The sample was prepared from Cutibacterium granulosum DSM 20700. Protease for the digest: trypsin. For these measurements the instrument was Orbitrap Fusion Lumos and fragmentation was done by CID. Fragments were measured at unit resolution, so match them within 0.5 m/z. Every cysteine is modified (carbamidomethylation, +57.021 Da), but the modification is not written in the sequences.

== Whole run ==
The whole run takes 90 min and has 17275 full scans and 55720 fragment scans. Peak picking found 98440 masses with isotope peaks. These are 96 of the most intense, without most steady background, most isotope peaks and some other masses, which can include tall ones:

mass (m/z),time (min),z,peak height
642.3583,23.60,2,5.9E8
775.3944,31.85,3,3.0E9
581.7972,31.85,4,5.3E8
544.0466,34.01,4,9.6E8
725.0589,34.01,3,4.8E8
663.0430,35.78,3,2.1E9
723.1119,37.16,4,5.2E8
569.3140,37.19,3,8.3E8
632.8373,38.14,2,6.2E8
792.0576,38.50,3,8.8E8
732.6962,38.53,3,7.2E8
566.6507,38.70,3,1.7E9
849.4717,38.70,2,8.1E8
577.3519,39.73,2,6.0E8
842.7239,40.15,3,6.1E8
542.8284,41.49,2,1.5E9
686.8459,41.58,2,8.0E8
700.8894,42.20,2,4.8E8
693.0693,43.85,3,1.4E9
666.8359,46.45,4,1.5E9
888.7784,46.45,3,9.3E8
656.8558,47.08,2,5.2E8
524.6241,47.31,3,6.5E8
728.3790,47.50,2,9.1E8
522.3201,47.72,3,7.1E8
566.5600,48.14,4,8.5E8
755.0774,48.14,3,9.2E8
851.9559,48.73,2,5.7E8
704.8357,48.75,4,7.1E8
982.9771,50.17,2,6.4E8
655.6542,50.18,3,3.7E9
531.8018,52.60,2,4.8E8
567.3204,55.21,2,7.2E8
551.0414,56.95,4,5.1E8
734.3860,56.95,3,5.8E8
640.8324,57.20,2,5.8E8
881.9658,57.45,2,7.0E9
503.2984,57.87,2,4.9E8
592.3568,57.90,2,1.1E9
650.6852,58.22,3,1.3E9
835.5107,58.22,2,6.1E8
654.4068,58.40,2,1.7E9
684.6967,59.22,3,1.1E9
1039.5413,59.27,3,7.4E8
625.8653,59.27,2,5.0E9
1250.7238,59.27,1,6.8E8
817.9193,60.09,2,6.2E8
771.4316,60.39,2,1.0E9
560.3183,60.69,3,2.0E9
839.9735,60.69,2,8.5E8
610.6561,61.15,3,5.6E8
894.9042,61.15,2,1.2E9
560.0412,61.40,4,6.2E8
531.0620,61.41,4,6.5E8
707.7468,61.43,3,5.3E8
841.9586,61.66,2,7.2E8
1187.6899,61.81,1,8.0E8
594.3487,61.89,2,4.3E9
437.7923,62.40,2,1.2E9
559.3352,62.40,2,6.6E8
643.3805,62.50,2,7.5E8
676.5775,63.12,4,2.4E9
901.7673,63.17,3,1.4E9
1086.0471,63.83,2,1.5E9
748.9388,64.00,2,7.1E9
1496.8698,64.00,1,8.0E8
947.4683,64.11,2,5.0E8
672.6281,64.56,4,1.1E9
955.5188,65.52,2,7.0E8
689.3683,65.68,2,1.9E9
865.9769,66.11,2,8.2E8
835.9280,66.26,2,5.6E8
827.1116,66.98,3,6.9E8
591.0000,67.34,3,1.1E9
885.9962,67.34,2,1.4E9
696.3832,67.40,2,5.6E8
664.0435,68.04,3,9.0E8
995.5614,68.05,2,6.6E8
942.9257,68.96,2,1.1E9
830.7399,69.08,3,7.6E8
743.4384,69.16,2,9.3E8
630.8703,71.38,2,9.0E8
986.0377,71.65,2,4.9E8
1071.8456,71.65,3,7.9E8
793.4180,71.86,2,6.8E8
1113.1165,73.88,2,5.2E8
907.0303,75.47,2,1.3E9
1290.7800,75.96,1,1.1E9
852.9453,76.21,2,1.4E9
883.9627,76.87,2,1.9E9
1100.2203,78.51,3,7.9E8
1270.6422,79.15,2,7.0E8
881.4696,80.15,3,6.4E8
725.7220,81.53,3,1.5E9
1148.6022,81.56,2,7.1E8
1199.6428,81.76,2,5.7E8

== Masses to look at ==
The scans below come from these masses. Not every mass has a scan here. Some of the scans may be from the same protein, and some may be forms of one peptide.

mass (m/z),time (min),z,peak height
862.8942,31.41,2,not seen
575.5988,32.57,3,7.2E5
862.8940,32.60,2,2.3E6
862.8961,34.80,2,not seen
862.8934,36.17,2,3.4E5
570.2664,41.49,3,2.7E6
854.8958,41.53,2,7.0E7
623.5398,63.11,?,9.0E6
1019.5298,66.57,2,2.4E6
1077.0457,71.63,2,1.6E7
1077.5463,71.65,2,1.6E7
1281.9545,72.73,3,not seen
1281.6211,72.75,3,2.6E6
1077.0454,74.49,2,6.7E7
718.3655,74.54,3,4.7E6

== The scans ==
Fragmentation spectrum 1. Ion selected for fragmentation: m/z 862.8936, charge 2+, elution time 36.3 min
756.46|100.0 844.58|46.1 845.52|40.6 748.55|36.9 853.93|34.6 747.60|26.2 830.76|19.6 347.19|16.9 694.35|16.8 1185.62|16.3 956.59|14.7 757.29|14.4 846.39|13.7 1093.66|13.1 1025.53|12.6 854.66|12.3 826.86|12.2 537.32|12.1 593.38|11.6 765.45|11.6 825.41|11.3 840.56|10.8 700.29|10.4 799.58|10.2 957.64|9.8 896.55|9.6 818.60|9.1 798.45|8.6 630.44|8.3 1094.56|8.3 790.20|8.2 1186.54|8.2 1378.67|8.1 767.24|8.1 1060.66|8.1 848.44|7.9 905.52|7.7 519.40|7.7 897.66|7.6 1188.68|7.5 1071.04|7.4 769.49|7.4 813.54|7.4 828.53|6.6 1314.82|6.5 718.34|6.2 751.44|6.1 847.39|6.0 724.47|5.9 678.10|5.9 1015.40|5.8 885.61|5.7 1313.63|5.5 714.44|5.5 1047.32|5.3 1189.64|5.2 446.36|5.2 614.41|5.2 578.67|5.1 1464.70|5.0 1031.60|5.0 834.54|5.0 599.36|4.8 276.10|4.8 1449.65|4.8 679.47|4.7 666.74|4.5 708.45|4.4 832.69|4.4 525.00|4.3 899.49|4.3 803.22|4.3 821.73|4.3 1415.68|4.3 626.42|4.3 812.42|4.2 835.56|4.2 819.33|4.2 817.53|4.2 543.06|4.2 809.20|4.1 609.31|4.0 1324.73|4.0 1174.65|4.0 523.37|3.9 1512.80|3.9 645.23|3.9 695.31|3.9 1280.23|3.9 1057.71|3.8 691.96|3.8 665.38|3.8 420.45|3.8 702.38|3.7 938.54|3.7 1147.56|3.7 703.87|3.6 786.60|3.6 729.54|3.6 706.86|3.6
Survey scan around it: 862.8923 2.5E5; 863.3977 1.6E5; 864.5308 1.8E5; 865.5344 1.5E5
Assignment: VNPTQCEAMTM(+15.99)VATR
Confidence: 90%
Could also be: VNPTQCEAM(+15.99)TMVATR (confidence 10%)
Same sequence; the site is what is uncertain.
From: Fumarate hydratase class II (fumC, A0A9X5LTD8)
Ions assigned (top candidate): y_2+ = 276.10, y_3+ = 347.19, y_4+ = 446.36, y_6+ = 694.35, y_7+ = 825.41, y_8+ = 896.55, y_9+ = 1025.53, y_10+ = 1185.62, y_11+ = 1313.63, y_13++ = 756.46, b_6+ = 700.29, b_12+ = 1378.67, b_13+ = 1449.65, b_5-NH3+ = 523.37, b_7-NH3+ = 812.42, y_5+ or y_10++ = 593.38, parent-H2O++ = 853.93, parent-NH3++ = 854.66, y_6+ M+1 = 695.31, y_10+ M+1 = 1186.54

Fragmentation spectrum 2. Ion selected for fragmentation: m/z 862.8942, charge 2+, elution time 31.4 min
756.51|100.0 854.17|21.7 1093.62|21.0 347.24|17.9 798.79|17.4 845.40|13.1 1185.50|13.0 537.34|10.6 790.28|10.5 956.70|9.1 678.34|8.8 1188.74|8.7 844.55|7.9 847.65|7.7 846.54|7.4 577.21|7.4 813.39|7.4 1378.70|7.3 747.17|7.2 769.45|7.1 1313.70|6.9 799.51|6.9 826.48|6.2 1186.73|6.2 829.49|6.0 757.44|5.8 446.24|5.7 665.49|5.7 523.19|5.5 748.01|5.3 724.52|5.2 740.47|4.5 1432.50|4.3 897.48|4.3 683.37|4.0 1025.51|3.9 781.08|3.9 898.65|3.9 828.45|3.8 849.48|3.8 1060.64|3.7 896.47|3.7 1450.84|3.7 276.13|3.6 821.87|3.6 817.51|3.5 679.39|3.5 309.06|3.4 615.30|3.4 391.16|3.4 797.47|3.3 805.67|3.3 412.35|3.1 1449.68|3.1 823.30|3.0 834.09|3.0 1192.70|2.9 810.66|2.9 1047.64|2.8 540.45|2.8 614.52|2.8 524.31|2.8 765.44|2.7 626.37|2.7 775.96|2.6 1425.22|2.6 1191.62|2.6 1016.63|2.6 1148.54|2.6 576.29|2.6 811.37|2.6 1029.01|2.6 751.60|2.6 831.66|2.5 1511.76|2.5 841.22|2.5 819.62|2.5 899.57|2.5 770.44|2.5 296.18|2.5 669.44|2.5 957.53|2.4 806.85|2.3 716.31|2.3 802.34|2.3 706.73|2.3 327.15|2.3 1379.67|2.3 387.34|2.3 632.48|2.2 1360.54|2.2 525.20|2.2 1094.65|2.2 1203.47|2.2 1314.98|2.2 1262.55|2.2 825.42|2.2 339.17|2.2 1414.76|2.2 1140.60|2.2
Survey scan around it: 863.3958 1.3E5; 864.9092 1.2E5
Same precursor as scan 1, but 5 min earlier. A modification may sit on another residue here, which would move the fragments between the two sites. Recurring here: that scan's y_3+, y_4+, y_7+, y_8+, y_9+, y_10+, y_11+ and y_13++.
Assignment: VNPTQCEAM(+15.99)TMVATR
Confidence: 99%
From: Fumarate hydratase class II (fumC, A0A9X5LTD8)
Ions assigned: y_2+ = 276.13, y_3+ = 347.24, y_4+ = 446.24, y_5+ = 577.21, y_6+ = 678.34, y_7+ = 825.42, y_8+ = 896.47, y_9+ = 1025.51, y_10+ = 1185.50, y_11+ = 1313.70, y_12+ = 1414.76, y_13+ = 1511.76, y_13++ = 756.51, b_4+ = 412.35, b_5+ = 540.45, b_7+ = 829.49, b_10+ = 1148.54, b_12+ = 1378.70, b_13+ = 1449.68, b_5-NH3+ = 523.19, b_6-NH3+ = 683.37, b_7-H2O+ = 811.37, b_11-NH3+ = 1262.55, b_12-H2O+ = 1360.54, parent-H2O++ = 854.17, y_6+ M+1 = 679.39, b_12+ M+1 = 1379.67

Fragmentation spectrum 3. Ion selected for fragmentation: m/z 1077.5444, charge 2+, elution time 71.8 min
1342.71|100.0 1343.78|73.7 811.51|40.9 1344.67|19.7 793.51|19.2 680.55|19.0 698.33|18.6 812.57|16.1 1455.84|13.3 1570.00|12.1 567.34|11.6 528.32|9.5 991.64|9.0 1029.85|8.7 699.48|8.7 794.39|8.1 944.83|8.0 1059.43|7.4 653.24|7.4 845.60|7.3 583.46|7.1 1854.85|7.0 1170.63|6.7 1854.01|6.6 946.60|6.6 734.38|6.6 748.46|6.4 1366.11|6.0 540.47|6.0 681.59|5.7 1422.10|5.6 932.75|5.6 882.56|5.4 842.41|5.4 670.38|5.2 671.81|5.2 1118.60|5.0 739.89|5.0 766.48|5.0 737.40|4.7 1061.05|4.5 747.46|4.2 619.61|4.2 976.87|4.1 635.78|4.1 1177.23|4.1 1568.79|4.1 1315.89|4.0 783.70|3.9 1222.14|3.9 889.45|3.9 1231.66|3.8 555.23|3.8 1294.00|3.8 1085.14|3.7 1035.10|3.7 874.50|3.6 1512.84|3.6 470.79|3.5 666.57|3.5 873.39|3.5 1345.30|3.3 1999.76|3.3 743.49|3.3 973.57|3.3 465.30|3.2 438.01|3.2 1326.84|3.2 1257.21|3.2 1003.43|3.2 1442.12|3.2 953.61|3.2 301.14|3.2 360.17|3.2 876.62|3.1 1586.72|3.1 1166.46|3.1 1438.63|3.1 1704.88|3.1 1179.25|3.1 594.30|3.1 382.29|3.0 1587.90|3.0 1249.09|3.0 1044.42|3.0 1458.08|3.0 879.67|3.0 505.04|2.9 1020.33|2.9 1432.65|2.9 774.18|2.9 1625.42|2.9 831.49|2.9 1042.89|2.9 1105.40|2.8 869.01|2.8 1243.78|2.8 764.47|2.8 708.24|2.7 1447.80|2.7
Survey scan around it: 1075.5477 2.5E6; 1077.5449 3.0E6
Assignment: N(+0.98)GIGELLIPENEPGSSIMPGK at M+1
Confidence: 55%
Could also be: N(+0.98)GIGELLIPEN(+0.98)EPGSSIMPGK (confidence 10%)
The extra dalton could be deamidation or an isotope peak.
From: Fumarate hydratase class II (fumC, A0A9X5LTD8), if the peptide is right
Ions assigned (top candidate): y_3+ = 301.14, y_9+ = 873.39, y_13+ = 1342.71, y_14+ = 1455.84, y_15+ = 1568.79, b_7+ = 698.33, b_8+ = 811.51, y_5-NH3+ = 528.32, b_6-H2O+ = 567.34, b_7-H2O+ = 680.55, b_8-H2O+ = 793.51, b_17-NH3+ = 1704.88, a_7+ = 670.38, b_7+ M+1 = 699.48, b_8+ M+1 = 812.57, y_13+ M+1 = 1343.78

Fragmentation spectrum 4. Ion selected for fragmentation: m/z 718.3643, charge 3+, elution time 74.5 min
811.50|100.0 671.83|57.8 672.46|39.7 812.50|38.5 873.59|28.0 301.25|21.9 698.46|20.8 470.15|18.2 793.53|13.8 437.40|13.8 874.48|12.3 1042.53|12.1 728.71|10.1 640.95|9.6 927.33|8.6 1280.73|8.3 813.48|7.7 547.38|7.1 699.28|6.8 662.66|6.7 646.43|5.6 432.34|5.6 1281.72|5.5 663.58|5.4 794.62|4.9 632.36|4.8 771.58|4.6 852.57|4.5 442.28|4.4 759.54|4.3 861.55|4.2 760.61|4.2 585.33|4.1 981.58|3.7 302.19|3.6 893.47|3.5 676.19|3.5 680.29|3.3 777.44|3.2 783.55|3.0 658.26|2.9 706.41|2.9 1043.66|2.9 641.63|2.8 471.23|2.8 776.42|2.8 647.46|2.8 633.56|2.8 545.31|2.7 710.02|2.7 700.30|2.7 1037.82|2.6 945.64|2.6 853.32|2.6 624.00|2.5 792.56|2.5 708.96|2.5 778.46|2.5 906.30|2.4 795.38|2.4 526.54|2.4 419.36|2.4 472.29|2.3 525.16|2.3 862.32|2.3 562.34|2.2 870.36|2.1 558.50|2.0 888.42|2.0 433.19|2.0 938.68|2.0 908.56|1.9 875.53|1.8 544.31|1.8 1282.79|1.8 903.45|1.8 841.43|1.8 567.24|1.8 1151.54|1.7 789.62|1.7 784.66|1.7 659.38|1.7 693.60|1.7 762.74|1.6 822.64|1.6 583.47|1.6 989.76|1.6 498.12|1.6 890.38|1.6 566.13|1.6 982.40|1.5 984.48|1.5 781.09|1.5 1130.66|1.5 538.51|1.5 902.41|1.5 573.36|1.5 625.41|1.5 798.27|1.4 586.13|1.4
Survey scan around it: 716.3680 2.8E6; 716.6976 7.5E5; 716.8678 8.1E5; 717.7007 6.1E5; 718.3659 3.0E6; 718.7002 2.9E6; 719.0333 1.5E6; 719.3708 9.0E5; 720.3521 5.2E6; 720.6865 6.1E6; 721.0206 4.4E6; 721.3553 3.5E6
Assignment: N(+0.98)GIGELLIPENEPGSSIMPGK
Confidence: 95%
From: Fumarate hydratase class II (fumC, A0A9X5LTD8)
Ions assigned: y_3+ = 301.25, y_4+ = 432.34, y_5+ = 545.31, y_9+ = 873.59, y_9++ = 437.40, y_13++ = 671.83, y_14++ = 728.71, b_6+ = 585.33, b_7+ = 698.46, b_8+ = 811.50, b_12+ = 1280.73, b_12++ = 640.95, b_17++ = 861.55, b_18++ = 927.33, b_8-H2O+ = 793.53, a_8+ = 783.55, y_4+ M+1 = 433.19, b_7+ M+1 = 699.28, b_8-H2O+ M+1 = 794.62, b_8+ M+1 = 812.50, y_9+ M+1 = 874.48, b_12+ M+1 = 1281.72

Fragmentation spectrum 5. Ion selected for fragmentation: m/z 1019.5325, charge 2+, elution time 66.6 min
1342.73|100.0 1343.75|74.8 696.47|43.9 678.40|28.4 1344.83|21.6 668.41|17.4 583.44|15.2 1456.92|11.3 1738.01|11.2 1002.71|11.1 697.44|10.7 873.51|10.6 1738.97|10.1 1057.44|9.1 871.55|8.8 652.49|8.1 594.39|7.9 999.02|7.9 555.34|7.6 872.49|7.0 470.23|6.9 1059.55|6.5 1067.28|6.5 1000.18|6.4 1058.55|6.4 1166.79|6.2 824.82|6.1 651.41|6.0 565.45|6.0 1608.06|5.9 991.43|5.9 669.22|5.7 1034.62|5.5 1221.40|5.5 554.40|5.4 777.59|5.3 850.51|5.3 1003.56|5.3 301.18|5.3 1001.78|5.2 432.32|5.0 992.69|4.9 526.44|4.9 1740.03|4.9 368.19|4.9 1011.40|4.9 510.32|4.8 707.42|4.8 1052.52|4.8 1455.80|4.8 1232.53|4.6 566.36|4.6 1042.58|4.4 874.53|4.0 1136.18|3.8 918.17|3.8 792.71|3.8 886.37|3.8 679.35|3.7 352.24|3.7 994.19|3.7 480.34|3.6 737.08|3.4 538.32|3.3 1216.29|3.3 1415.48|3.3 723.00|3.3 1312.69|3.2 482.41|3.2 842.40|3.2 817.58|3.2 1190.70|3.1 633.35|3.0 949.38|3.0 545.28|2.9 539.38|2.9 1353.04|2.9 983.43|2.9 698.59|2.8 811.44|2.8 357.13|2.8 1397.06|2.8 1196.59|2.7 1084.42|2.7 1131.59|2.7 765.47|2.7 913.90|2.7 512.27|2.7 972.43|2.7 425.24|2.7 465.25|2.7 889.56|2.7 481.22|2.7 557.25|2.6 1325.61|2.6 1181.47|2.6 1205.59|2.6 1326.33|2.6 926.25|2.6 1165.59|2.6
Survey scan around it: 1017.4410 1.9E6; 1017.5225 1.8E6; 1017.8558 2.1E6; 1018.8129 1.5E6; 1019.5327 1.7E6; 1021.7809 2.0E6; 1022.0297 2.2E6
Against scan 4, this peptide measures about 115.02 Da lighter. Shared peaks include scan 4's y_3+, y_4+ and y_9+. Moved by the same mass: that scan's b_7+ to 583.44 (b_6+ here), b_8+ to 696.47 (b_7+ here).
Assignment: GIGELLIPENEPGSSIMPGK
Confidence: 99%
From: Fumarate hydratase class II (fumC, A0A9X5LTD8)
Ions assigned: y_3+ = 301.18, y_4+ = 432.32, y_9+ = 873.51, y_10+ = 1002.71, y_13+ = 1342.73, y_14+ = 1455.80, b_6+ = 583.44, b_7+ = 696.47, b_17+ = 1738.01, b_6-H2O+ = 565.45, b_7-H2O+ = 678.40, a_6+ = 555.34, a_7+ = 668.41, a_8+ = 765.47, b_7-H2O+ M+1 = 679.35, b_7+ M+1 = 697.44, y_9+ M+1 = 874.53, y_10+ M+1 = 1003.56, y_13+ M+1 = 1343.75, b_17+ M+1 = 1738.97

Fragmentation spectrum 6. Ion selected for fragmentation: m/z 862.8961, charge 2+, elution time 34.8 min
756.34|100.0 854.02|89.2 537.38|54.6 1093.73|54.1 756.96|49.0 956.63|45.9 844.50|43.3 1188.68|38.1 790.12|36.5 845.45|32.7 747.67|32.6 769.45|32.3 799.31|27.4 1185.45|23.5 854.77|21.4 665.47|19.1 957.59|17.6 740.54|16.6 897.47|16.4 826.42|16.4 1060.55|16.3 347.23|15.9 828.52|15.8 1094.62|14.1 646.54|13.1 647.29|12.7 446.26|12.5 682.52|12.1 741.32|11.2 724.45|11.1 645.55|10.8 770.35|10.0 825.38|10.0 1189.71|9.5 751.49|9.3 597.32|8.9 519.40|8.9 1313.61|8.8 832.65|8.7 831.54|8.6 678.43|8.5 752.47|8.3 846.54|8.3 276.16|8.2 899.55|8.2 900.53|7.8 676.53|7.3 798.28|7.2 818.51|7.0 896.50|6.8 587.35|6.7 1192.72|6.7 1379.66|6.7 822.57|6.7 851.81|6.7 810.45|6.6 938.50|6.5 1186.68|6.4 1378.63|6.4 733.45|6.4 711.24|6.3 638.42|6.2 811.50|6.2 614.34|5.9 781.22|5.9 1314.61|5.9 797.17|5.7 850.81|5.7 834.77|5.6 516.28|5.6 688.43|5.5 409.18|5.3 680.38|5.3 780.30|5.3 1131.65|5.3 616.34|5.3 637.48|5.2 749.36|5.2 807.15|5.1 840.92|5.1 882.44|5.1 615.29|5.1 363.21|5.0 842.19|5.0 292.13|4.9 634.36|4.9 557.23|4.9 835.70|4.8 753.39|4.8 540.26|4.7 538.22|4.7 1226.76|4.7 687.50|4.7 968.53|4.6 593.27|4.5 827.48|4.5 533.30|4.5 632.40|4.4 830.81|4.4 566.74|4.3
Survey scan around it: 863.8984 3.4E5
The same precursor as scan 2, but 3 min later. Shared peaks include that scan's y_3+, y_4+, y_6+, y_7+, y_8+, y_10+, y_11+ and y_13++.
Assignment: VNPTQCEAM(+15.99)TMVATR
Confidence: 70%
Could also be: VNPTQCEAMTM(+15.99)VATR (confidence 25%)
Same sequence; the site is what is uncertain.
From: Fumarate hydratase class II (fumC, A0A9X5LTD8)
Ions assigned (top candidate): y_2+ = 276.16, y_3+ = 347.23, y_4+ = 446.26, y_6+ = 678.43, y_7+ = 825.38, y_8+ = 896.50, y_10+ = 1185.45, y_10++ = 593.27, y_11+ = 1313.61, y_13++ = 756.34, b_5+ = 540.26, b_12+ = 1378.63, b_8-H2O+ = 882.44, parent-H2O++ = 854.02, y_11+ M+1 = 1314.61, b_12+ M+1 = 1379.66

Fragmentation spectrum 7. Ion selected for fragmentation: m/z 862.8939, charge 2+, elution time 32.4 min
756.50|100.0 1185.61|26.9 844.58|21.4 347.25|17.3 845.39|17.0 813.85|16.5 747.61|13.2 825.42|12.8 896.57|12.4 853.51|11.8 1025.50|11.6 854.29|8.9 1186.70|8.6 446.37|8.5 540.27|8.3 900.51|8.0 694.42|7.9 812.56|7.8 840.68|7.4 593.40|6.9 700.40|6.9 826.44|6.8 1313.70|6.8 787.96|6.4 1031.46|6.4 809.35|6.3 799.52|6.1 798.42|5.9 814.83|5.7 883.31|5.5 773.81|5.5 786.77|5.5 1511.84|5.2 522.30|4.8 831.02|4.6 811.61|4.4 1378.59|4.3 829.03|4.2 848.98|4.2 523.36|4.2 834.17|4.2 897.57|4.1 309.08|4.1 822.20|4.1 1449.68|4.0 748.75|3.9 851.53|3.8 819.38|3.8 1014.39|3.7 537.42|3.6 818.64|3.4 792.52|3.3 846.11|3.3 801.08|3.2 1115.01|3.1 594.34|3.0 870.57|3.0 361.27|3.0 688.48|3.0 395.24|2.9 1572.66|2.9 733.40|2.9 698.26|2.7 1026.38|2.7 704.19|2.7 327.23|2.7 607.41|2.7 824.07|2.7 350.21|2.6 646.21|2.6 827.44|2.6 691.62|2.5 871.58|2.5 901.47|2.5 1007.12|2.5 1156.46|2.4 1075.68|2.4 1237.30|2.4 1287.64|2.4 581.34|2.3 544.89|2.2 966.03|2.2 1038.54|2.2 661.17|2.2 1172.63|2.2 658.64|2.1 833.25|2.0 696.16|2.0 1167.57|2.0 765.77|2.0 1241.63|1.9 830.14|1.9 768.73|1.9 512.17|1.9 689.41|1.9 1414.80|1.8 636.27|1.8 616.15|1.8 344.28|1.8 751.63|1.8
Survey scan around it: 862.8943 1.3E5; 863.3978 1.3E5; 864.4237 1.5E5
The same precursor as scan 2. A modification may sit on another residue here, which would move the fragments between the two sites. Shared peaks include that scan's y_4+, y_7+, y_8+, y_9+, y_10+, y_11+, y_13+ and y_13++.
Assignment: VNPTQCEAMTM(+15.99)VATR
Confidence: 99%
From: Fumarate hydratase class II (fumC, A0A9X5LTD8)
Ions assigned: y_3+ = 347.25, y_4+ = 446.37, y_5+ = 593.40, y_6+ = 694.42, y_7+ = 825.42, y_8+ = 896.57, y_9+ = 1025.50, y_10+ = 1185.61, y_11+ = 1313.70, y_13+ = 1511.84, y_13++ = 756.50, y_14++ = 813.85, b_5+ = 540.27, b_6+ = 700.40, b_8+ = 900.51, b_9+ = 1031.46, b_12+ = 1378.59, b_13+ = 1449.68, y_10-H2O+ = 1167.57, y_13-H2O++ = 747.61, b_4-NH3+ = 395.24, b_5-H2O+ = 522.30, b_9-NH3+ = 1014.39, y_5+ M+1 = 594.34, y_7+ M+1 = 826.44, y_8+ M+1 = 897.57, b_8+ M+1 = 901.47, y_9+ M+1 = 1026.38, y_10+ M+1 = 1186.70

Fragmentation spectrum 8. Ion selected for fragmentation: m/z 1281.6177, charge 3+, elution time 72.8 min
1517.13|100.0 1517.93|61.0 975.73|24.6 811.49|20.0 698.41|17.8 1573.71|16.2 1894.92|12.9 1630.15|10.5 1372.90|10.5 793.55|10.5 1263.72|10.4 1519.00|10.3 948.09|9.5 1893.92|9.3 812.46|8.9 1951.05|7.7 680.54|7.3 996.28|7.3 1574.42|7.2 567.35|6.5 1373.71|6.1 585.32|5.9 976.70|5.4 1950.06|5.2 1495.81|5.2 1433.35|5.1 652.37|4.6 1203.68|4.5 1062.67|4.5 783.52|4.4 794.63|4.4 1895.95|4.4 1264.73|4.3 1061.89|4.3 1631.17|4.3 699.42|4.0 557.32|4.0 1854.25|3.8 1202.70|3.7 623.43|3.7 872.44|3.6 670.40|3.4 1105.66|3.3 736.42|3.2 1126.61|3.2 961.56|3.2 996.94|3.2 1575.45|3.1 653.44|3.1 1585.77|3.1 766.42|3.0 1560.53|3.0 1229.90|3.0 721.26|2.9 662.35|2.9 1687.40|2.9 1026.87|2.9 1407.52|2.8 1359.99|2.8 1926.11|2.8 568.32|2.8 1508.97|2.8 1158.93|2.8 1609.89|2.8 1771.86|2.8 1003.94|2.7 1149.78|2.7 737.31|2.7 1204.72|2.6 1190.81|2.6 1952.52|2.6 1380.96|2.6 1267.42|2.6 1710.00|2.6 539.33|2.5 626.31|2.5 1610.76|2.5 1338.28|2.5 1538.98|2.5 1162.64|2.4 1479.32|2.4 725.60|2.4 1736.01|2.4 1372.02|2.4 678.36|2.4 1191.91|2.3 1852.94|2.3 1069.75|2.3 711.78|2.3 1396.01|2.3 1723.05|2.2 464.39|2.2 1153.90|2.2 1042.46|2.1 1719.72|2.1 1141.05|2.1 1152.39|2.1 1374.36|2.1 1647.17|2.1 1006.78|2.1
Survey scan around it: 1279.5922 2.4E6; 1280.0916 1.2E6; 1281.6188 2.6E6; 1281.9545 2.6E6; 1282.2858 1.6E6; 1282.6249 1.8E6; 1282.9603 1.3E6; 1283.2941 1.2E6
Compared with scan 4, the neutral mass is about 1689.76 Da heavier. Shared peaks include scan 4's b_6+, b_7+ and b_8+. Shifted by that mass, divided by the ion's charge: that scan's y_13++ to 1517.13 (y_28++ here), y_14++ to 1573.71 (y_29++ here).
Assignment: N(+0.98)GIGELLIPENEPGSSIMPGKVNPTQCEAMTMVATR
Confidence: 75%
From: Fumarate hydratase class II (fumC, A0A9X5LTD8), if the peptide is right
Ions assigned: y_6+ = 678.36, y_13+ = 1495.81, y_14+ = 1609.89, y_17+ = 1893.92, y_28++ = 1517.13, y_29++ = 1573.71, y_30++ = 1630.15, b_6+ = 585.32, b_7+ = 698.41, b_8+ = 811.49, b_18+ = 1852.94, b_19+ = 1950.06, b_19++ = 975.73, b_6-H2O+ = 567.35, b_8-H2O+ = 793.55, b_12-NH3+ = 1263.72, b_7+ M+1 = 699.42, b_8-H2O+ M+1 = 794.63, b_8+ M+1 = 812.46, b_12-NH3+ M+1 = 1264.73, y_14+ M+1 = 1610.76, y_17+ M+1 = 1894.92, b_19+ M+1 = 1951.05

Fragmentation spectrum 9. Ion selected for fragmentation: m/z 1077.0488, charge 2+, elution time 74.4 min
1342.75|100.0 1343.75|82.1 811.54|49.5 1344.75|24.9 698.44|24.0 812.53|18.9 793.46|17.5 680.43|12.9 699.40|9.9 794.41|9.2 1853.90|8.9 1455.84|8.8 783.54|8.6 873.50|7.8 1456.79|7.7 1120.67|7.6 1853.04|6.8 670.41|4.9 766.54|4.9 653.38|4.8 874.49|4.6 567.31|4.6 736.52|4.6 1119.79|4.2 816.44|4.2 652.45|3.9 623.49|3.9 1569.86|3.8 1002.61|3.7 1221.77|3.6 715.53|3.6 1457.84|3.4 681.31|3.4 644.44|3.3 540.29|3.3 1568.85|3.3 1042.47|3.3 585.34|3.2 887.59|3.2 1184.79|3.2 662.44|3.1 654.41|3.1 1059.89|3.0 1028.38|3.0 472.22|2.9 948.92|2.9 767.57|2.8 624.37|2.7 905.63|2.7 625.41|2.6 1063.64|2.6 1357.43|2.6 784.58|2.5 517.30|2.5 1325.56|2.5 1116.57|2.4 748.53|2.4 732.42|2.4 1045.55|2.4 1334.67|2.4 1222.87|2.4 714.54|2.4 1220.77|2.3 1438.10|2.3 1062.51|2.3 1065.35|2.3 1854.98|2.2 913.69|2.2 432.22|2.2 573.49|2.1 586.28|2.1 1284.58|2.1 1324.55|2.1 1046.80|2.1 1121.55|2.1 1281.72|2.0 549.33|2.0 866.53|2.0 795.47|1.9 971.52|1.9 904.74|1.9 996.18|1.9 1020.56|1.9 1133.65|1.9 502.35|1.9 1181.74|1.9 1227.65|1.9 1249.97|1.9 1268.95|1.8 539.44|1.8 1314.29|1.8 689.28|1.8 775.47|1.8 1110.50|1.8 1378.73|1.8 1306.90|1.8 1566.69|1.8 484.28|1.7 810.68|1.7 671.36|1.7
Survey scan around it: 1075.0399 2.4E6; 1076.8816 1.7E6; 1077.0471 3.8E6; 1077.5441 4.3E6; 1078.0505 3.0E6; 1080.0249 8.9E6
Same neutral mass as scan 4, in a different charge state and at about the same time. Recurring here: that scan's b_6+, b_7+, b_8+, y_4+ and y_9+.
Assignment: N(+0.98)GIGELLIPENEPGSSIMPGK
Confidence: 90%
From: Fumarate hydratase class II (fumC, A0A9X5LTD8)
Ions assigned: y_4+ = 432.22, y_9+ = 873.50, y_10+ = 1002.61, y_11+ = 1116.57, y_12++ = 623.49, y_13+ = 1342.75, y_14+ = 1455.84, y_15+ = 1568.85, b_5+ = 472.22, b_6+ = 585.34, b_7+ = 698.44, b_8+ = 811.54, b_18+ = 1853.04, y_12-H2O+ = 1227.65, b_6-H2O+ = 567.31, b_7-H2O+ = 680.43, b_8-H2O+ = 793.46, b_11-H2O+ = 1133.65, a_7+ = 670.41, a_8+ = 783.54, b_7-H2O+ M+1 = 681.31, b_7+ M+1 = 699.40, b_8-H2O+ M+1 = 794.41, b_8+ M+1 = 812.53, y_9+ M+1 = 874.49, y_13+ M+1 = 1343.75, y_14+ M+1 = 1456.79, y_15+ M+1 = 1569.86, b_18+ M+1 = 1853.90

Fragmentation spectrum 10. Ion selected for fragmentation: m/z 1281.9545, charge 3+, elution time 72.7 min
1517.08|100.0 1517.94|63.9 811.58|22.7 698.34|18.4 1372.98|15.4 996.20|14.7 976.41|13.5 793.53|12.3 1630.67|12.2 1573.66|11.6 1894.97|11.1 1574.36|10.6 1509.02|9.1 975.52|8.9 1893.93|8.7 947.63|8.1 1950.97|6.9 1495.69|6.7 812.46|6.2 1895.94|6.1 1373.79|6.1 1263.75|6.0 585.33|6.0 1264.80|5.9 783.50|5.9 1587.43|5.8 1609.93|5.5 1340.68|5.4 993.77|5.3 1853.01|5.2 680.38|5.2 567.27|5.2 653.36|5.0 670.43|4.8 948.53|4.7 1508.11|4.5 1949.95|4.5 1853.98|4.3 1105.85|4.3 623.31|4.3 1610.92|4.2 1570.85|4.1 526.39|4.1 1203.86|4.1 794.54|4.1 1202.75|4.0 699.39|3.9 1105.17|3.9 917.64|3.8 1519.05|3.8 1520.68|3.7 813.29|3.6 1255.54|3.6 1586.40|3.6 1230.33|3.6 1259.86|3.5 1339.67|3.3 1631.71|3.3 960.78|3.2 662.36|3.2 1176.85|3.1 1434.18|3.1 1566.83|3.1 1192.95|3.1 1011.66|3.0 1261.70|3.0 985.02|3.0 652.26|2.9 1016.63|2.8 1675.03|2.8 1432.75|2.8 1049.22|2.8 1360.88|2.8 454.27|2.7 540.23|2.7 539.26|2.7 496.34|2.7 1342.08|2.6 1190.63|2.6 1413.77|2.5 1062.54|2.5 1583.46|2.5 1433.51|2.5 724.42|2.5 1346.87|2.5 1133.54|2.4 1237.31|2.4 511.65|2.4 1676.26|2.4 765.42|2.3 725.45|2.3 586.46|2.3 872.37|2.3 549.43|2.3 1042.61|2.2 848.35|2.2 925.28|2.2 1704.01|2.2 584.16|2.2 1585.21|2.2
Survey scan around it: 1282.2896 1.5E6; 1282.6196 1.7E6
Assignment: N(+0.98)GIGELLIPENEPGSSIMPGKVN(+0.98)PTQCEAMTMVATR
Confidence: 35%
Could also be: N(+0.98)GIGELLIPENEPGSSIMPGKVNPTQCEAMTMVATR at M+1 (confidence 25%); N(+0.98)GIGELLIPEN(+0.98)EPGSSIMPGKVNPTQCEAMTMVATR (confidence 20%)
From: Fumarate hydratase class II (fumC, A0A9X5LTD8)
Ions assigned (top candidate): y_13+ = 1495.69, y_17+ = 1894.97, y_28++ = 1517.08, y_29++ = 1573.66, y_30++ = 1630.67, b_7+ = 698.34, b_8+ = 811.58, b_18+ = 1853.01, b_19+ = 1949.95, b_19++ = 975.52, b_5-H2O+ = 454.27, b_6-H2O+ = 567.27, b_8-H2O+ = 793.53, y_28-NH3++ or b_29-H2O++ = 1509.02, b_7+ M+1 = 699.39, b_8+ M+1 = 812.46, b_18+ M+1 = 1853.98, y_17+ M+1 = 1895.94

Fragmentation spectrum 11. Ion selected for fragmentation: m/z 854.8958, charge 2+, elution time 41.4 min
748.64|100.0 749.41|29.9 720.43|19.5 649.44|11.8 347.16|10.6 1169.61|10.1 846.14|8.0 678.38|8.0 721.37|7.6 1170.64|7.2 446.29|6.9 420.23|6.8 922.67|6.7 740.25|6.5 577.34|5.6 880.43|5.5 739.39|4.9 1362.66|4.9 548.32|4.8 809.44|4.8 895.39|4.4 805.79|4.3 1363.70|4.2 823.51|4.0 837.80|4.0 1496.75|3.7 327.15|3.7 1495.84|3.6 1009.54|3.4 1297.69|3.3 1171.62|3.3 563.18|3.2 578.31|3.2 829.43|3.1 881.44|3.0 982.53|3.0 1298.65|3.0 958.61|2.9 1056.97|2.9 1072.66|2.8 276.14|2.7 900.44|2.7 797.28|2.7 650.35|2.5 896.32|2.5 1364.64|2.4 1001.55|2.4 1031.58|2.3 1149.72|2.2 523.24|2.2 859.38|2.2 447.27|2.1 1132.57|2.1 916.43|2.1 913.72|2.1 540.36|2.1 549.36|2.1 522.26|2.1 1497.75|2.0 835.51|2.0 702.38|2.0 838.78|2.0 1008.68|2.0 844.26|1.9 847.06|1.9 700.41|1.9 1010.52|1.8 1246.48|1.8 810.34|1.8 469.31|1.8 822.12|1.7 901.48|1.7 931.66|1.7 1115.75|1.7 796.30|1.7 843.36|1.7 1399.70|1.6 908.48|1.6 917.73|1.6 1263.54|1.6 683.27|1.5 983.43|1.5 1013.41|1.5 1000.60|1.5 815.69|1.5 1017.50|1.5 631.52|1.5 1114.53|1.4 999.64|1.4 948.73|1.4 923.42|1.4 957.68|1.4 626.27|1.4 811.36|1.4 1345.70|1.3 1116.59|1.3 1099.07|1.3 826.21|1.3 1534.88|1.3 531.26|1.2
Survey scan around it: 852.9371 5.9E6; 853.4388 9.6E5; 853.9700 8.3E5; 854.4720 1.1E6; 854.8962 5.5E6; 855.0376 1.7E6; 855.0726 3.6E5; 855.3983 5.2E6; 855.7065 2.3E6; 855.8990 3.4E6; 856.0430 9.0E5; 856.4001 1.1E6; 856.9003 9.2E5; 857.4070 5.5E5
Relative to scan 1, the neutral mass is about 16.00 Da lighter. Recurring here: scan 1's y_2+, y_3+ and y_4+. Shifted by that mass: that scan's b_12+ to 1362.66, y_6+ to 678.38, y_7+ to 809.44, y_8+ to 880.43, y_9+ to 1009.54.
Assignment: VNPTQCEAMTMVATR
Confidence: 99%
From: Fumarate hydratase class II (fumC, A0A9X5LTD8)
Ions assigned: y_2+ = 276.14, y_3+ = 347.16, y_4+ = 446.29, y_5+ = 577.34, y_6+ = 678.38, y_7+ = 809.44, y_8+ = 880.43, y_9+ = 1009.54, y_10+ = 1169.61, y_11+ = 1297.69, y_11++ = 649.44, y_13+ = 1495.84, y_13++ = 748.64, b_5+ = 540.36, b_7+ = 829.43, b_8+ = 900.44, b_9+ = 1031.58, b_10+ = 1132.57, b_11+ = 1263.54, b_12+ = 1362.66, b_5-H2O+ = 522.26, b_5-NH3+ = 523.24, y_4+ M+1 = 447.27, y_7+ M+1 = 810.34, y_8+ M+1 = 881.44, b_8+ M+1 = 901.48, y_9+ M+1 = 1010.52, y_10+ M+1 = 1170.64, y_11+ M+1 = 1298.65, b_12+ M+1 = 1363.70, y_13+ M+1 = 1496.75

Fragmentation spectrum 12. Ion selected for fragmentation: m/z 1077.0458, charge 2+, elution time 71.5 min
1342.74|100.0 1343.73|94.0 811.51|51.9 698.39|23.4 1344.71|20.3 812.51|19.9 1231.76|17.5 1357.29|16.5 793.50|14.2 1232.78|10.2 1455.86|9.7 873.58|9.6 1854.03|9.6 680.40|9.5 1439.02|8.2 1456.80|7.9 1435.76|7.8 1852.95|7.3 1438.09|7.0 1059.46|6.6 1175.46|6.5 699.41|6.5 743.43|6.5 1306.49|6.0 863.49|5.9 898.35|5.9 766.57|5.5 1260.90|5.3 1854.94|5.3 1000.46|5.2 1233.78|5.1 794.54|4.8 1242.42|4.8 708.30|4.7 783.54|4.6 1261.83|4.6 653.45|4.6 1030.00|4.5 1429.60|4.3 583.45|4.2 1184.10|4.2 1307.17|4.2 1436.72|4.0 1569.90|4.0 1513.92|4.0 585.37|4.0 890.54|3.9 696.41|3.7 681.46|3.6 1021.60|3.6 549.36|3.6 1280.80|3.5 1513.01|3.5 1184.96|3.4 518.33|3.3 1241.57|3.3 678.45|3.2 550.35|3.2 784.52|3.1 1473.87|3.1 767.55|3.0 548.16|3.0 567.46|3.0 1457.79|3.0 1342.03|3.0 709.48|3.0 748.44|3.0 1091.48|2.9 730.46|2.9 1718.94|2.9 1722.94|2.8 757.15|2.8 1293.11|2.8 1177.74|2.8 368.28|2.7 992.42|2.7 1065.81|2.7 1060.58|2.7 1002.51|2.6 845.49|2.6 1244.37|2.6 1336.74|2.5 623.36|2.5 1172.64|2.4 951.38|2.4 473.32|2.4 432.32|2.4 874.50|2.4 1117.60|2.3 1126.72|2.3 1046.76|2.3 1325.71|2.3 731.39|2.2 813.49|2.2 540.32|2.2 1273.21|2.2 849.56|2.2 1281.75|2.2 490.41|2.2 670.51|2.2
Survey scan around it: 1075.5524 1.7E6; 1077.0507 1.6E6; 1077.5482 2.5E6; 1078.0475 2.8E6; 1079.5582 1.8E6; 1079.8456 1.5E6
The same neutral mass as scan 4, in a different charge state, but 3 min earlier. The peaks in common include that scan's b_6+, b_7+, b_8+, b_12+, y_4+ and y_9+.
Assignment: N(+0.98)GIGELLIPENEPGSSIMPGK
Confidence: 75%
From: Fumarate hydratase class II (fumC, A0A9X5LTD8), if the peptide is right
Ions assigned: y_4+ = 432.32, y_9+ = 873.58, y_10+ = 1002.51, y_12++ = 623.36, y_13+ = 1342.74, y_14+ = 1455.86, b_6+ = 585.37, b_7+ = 698.39, b_8+ = 811.51, b_12+ = 1280.80, b_18+ = 1852.95, y_13-NH3+ = 1325.71, b_7-H2O+ = 680.40, b_8-H2O+ = 793.50, b_9-H2O+ = 890.54, a_7+ = 670.51, a_8+ = 783.54, b_7+ M+1 = 699.41, b_8+ M+1 = 812.51, y_9+ M+1 = 874.50, b_12+ M+1 = 1281.75, y_13+ M+1 = 1343.73, y_14+ M+1 = 1456.80, b_18+ M+1 = 1854.03

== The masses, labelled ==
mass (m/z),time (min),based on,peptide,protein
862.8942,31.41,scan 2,VNPTQCEAM(+15.99)TMVATR,fumC
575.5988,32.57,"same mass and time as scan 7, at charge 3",VNPTQCEAMTM(+15.99)VATR,fumC
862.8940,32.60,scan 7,VNPTQCEAMTM(+15.99)VATR,fumC
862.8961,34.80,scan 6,VNPTQCEAM(+15.99)TMVATR (site uncertain),fumC
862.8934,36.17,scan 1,VNPTQCEAMTM(+15.99)VATR (site uncertain),fumC
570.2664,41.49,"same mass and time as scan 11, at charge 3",VNPTQCEAMTMVATR,fumC
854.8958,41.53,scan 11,VNPTQCEAMTMVATR,fumC
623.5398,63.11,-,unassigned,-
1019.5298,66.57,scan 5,GIGELLIPENEPGSSIMPGK,fumC
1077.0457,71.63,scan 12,N(+0.98)GIGELLIPENEPGSSIMPGK (uncertain),"fumC, if the peptide is right"
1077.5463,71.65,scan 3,N(+0.98)GIGELLIPENEPGSSIMPGK at M+1 (uncertain),"fumC, if the peptide is right"
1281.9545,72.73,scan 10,N(+0.98)GIGELLIPENEPGSSIMPGKVN(+0.98)PTQCEAMTMVATR (modification uncertain),fumC
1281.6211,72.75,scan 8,N(+0.98)GIGELLIPENEPGSSIMPGKVNPTQCEAMTMVATR (uncertain),"fumC, if the peptide is right"
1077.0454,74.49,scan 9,N(+0.98)GIGELLIPENEPGSSIMPGK,fumC
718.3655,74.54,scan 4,N(+0.98)GIGELLIPENEPGSSIMPGK,fumC

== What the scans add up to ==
- Scans 1, 2, 4, 5, 6, 7, 9, 10 and 11: 4 peptides of Fumarate hydratase class II (fumC, A0A9X5LTD8). These scans cover residues 306-341 of its 469 residues. Scans 3, 8 and 12 may belong here too.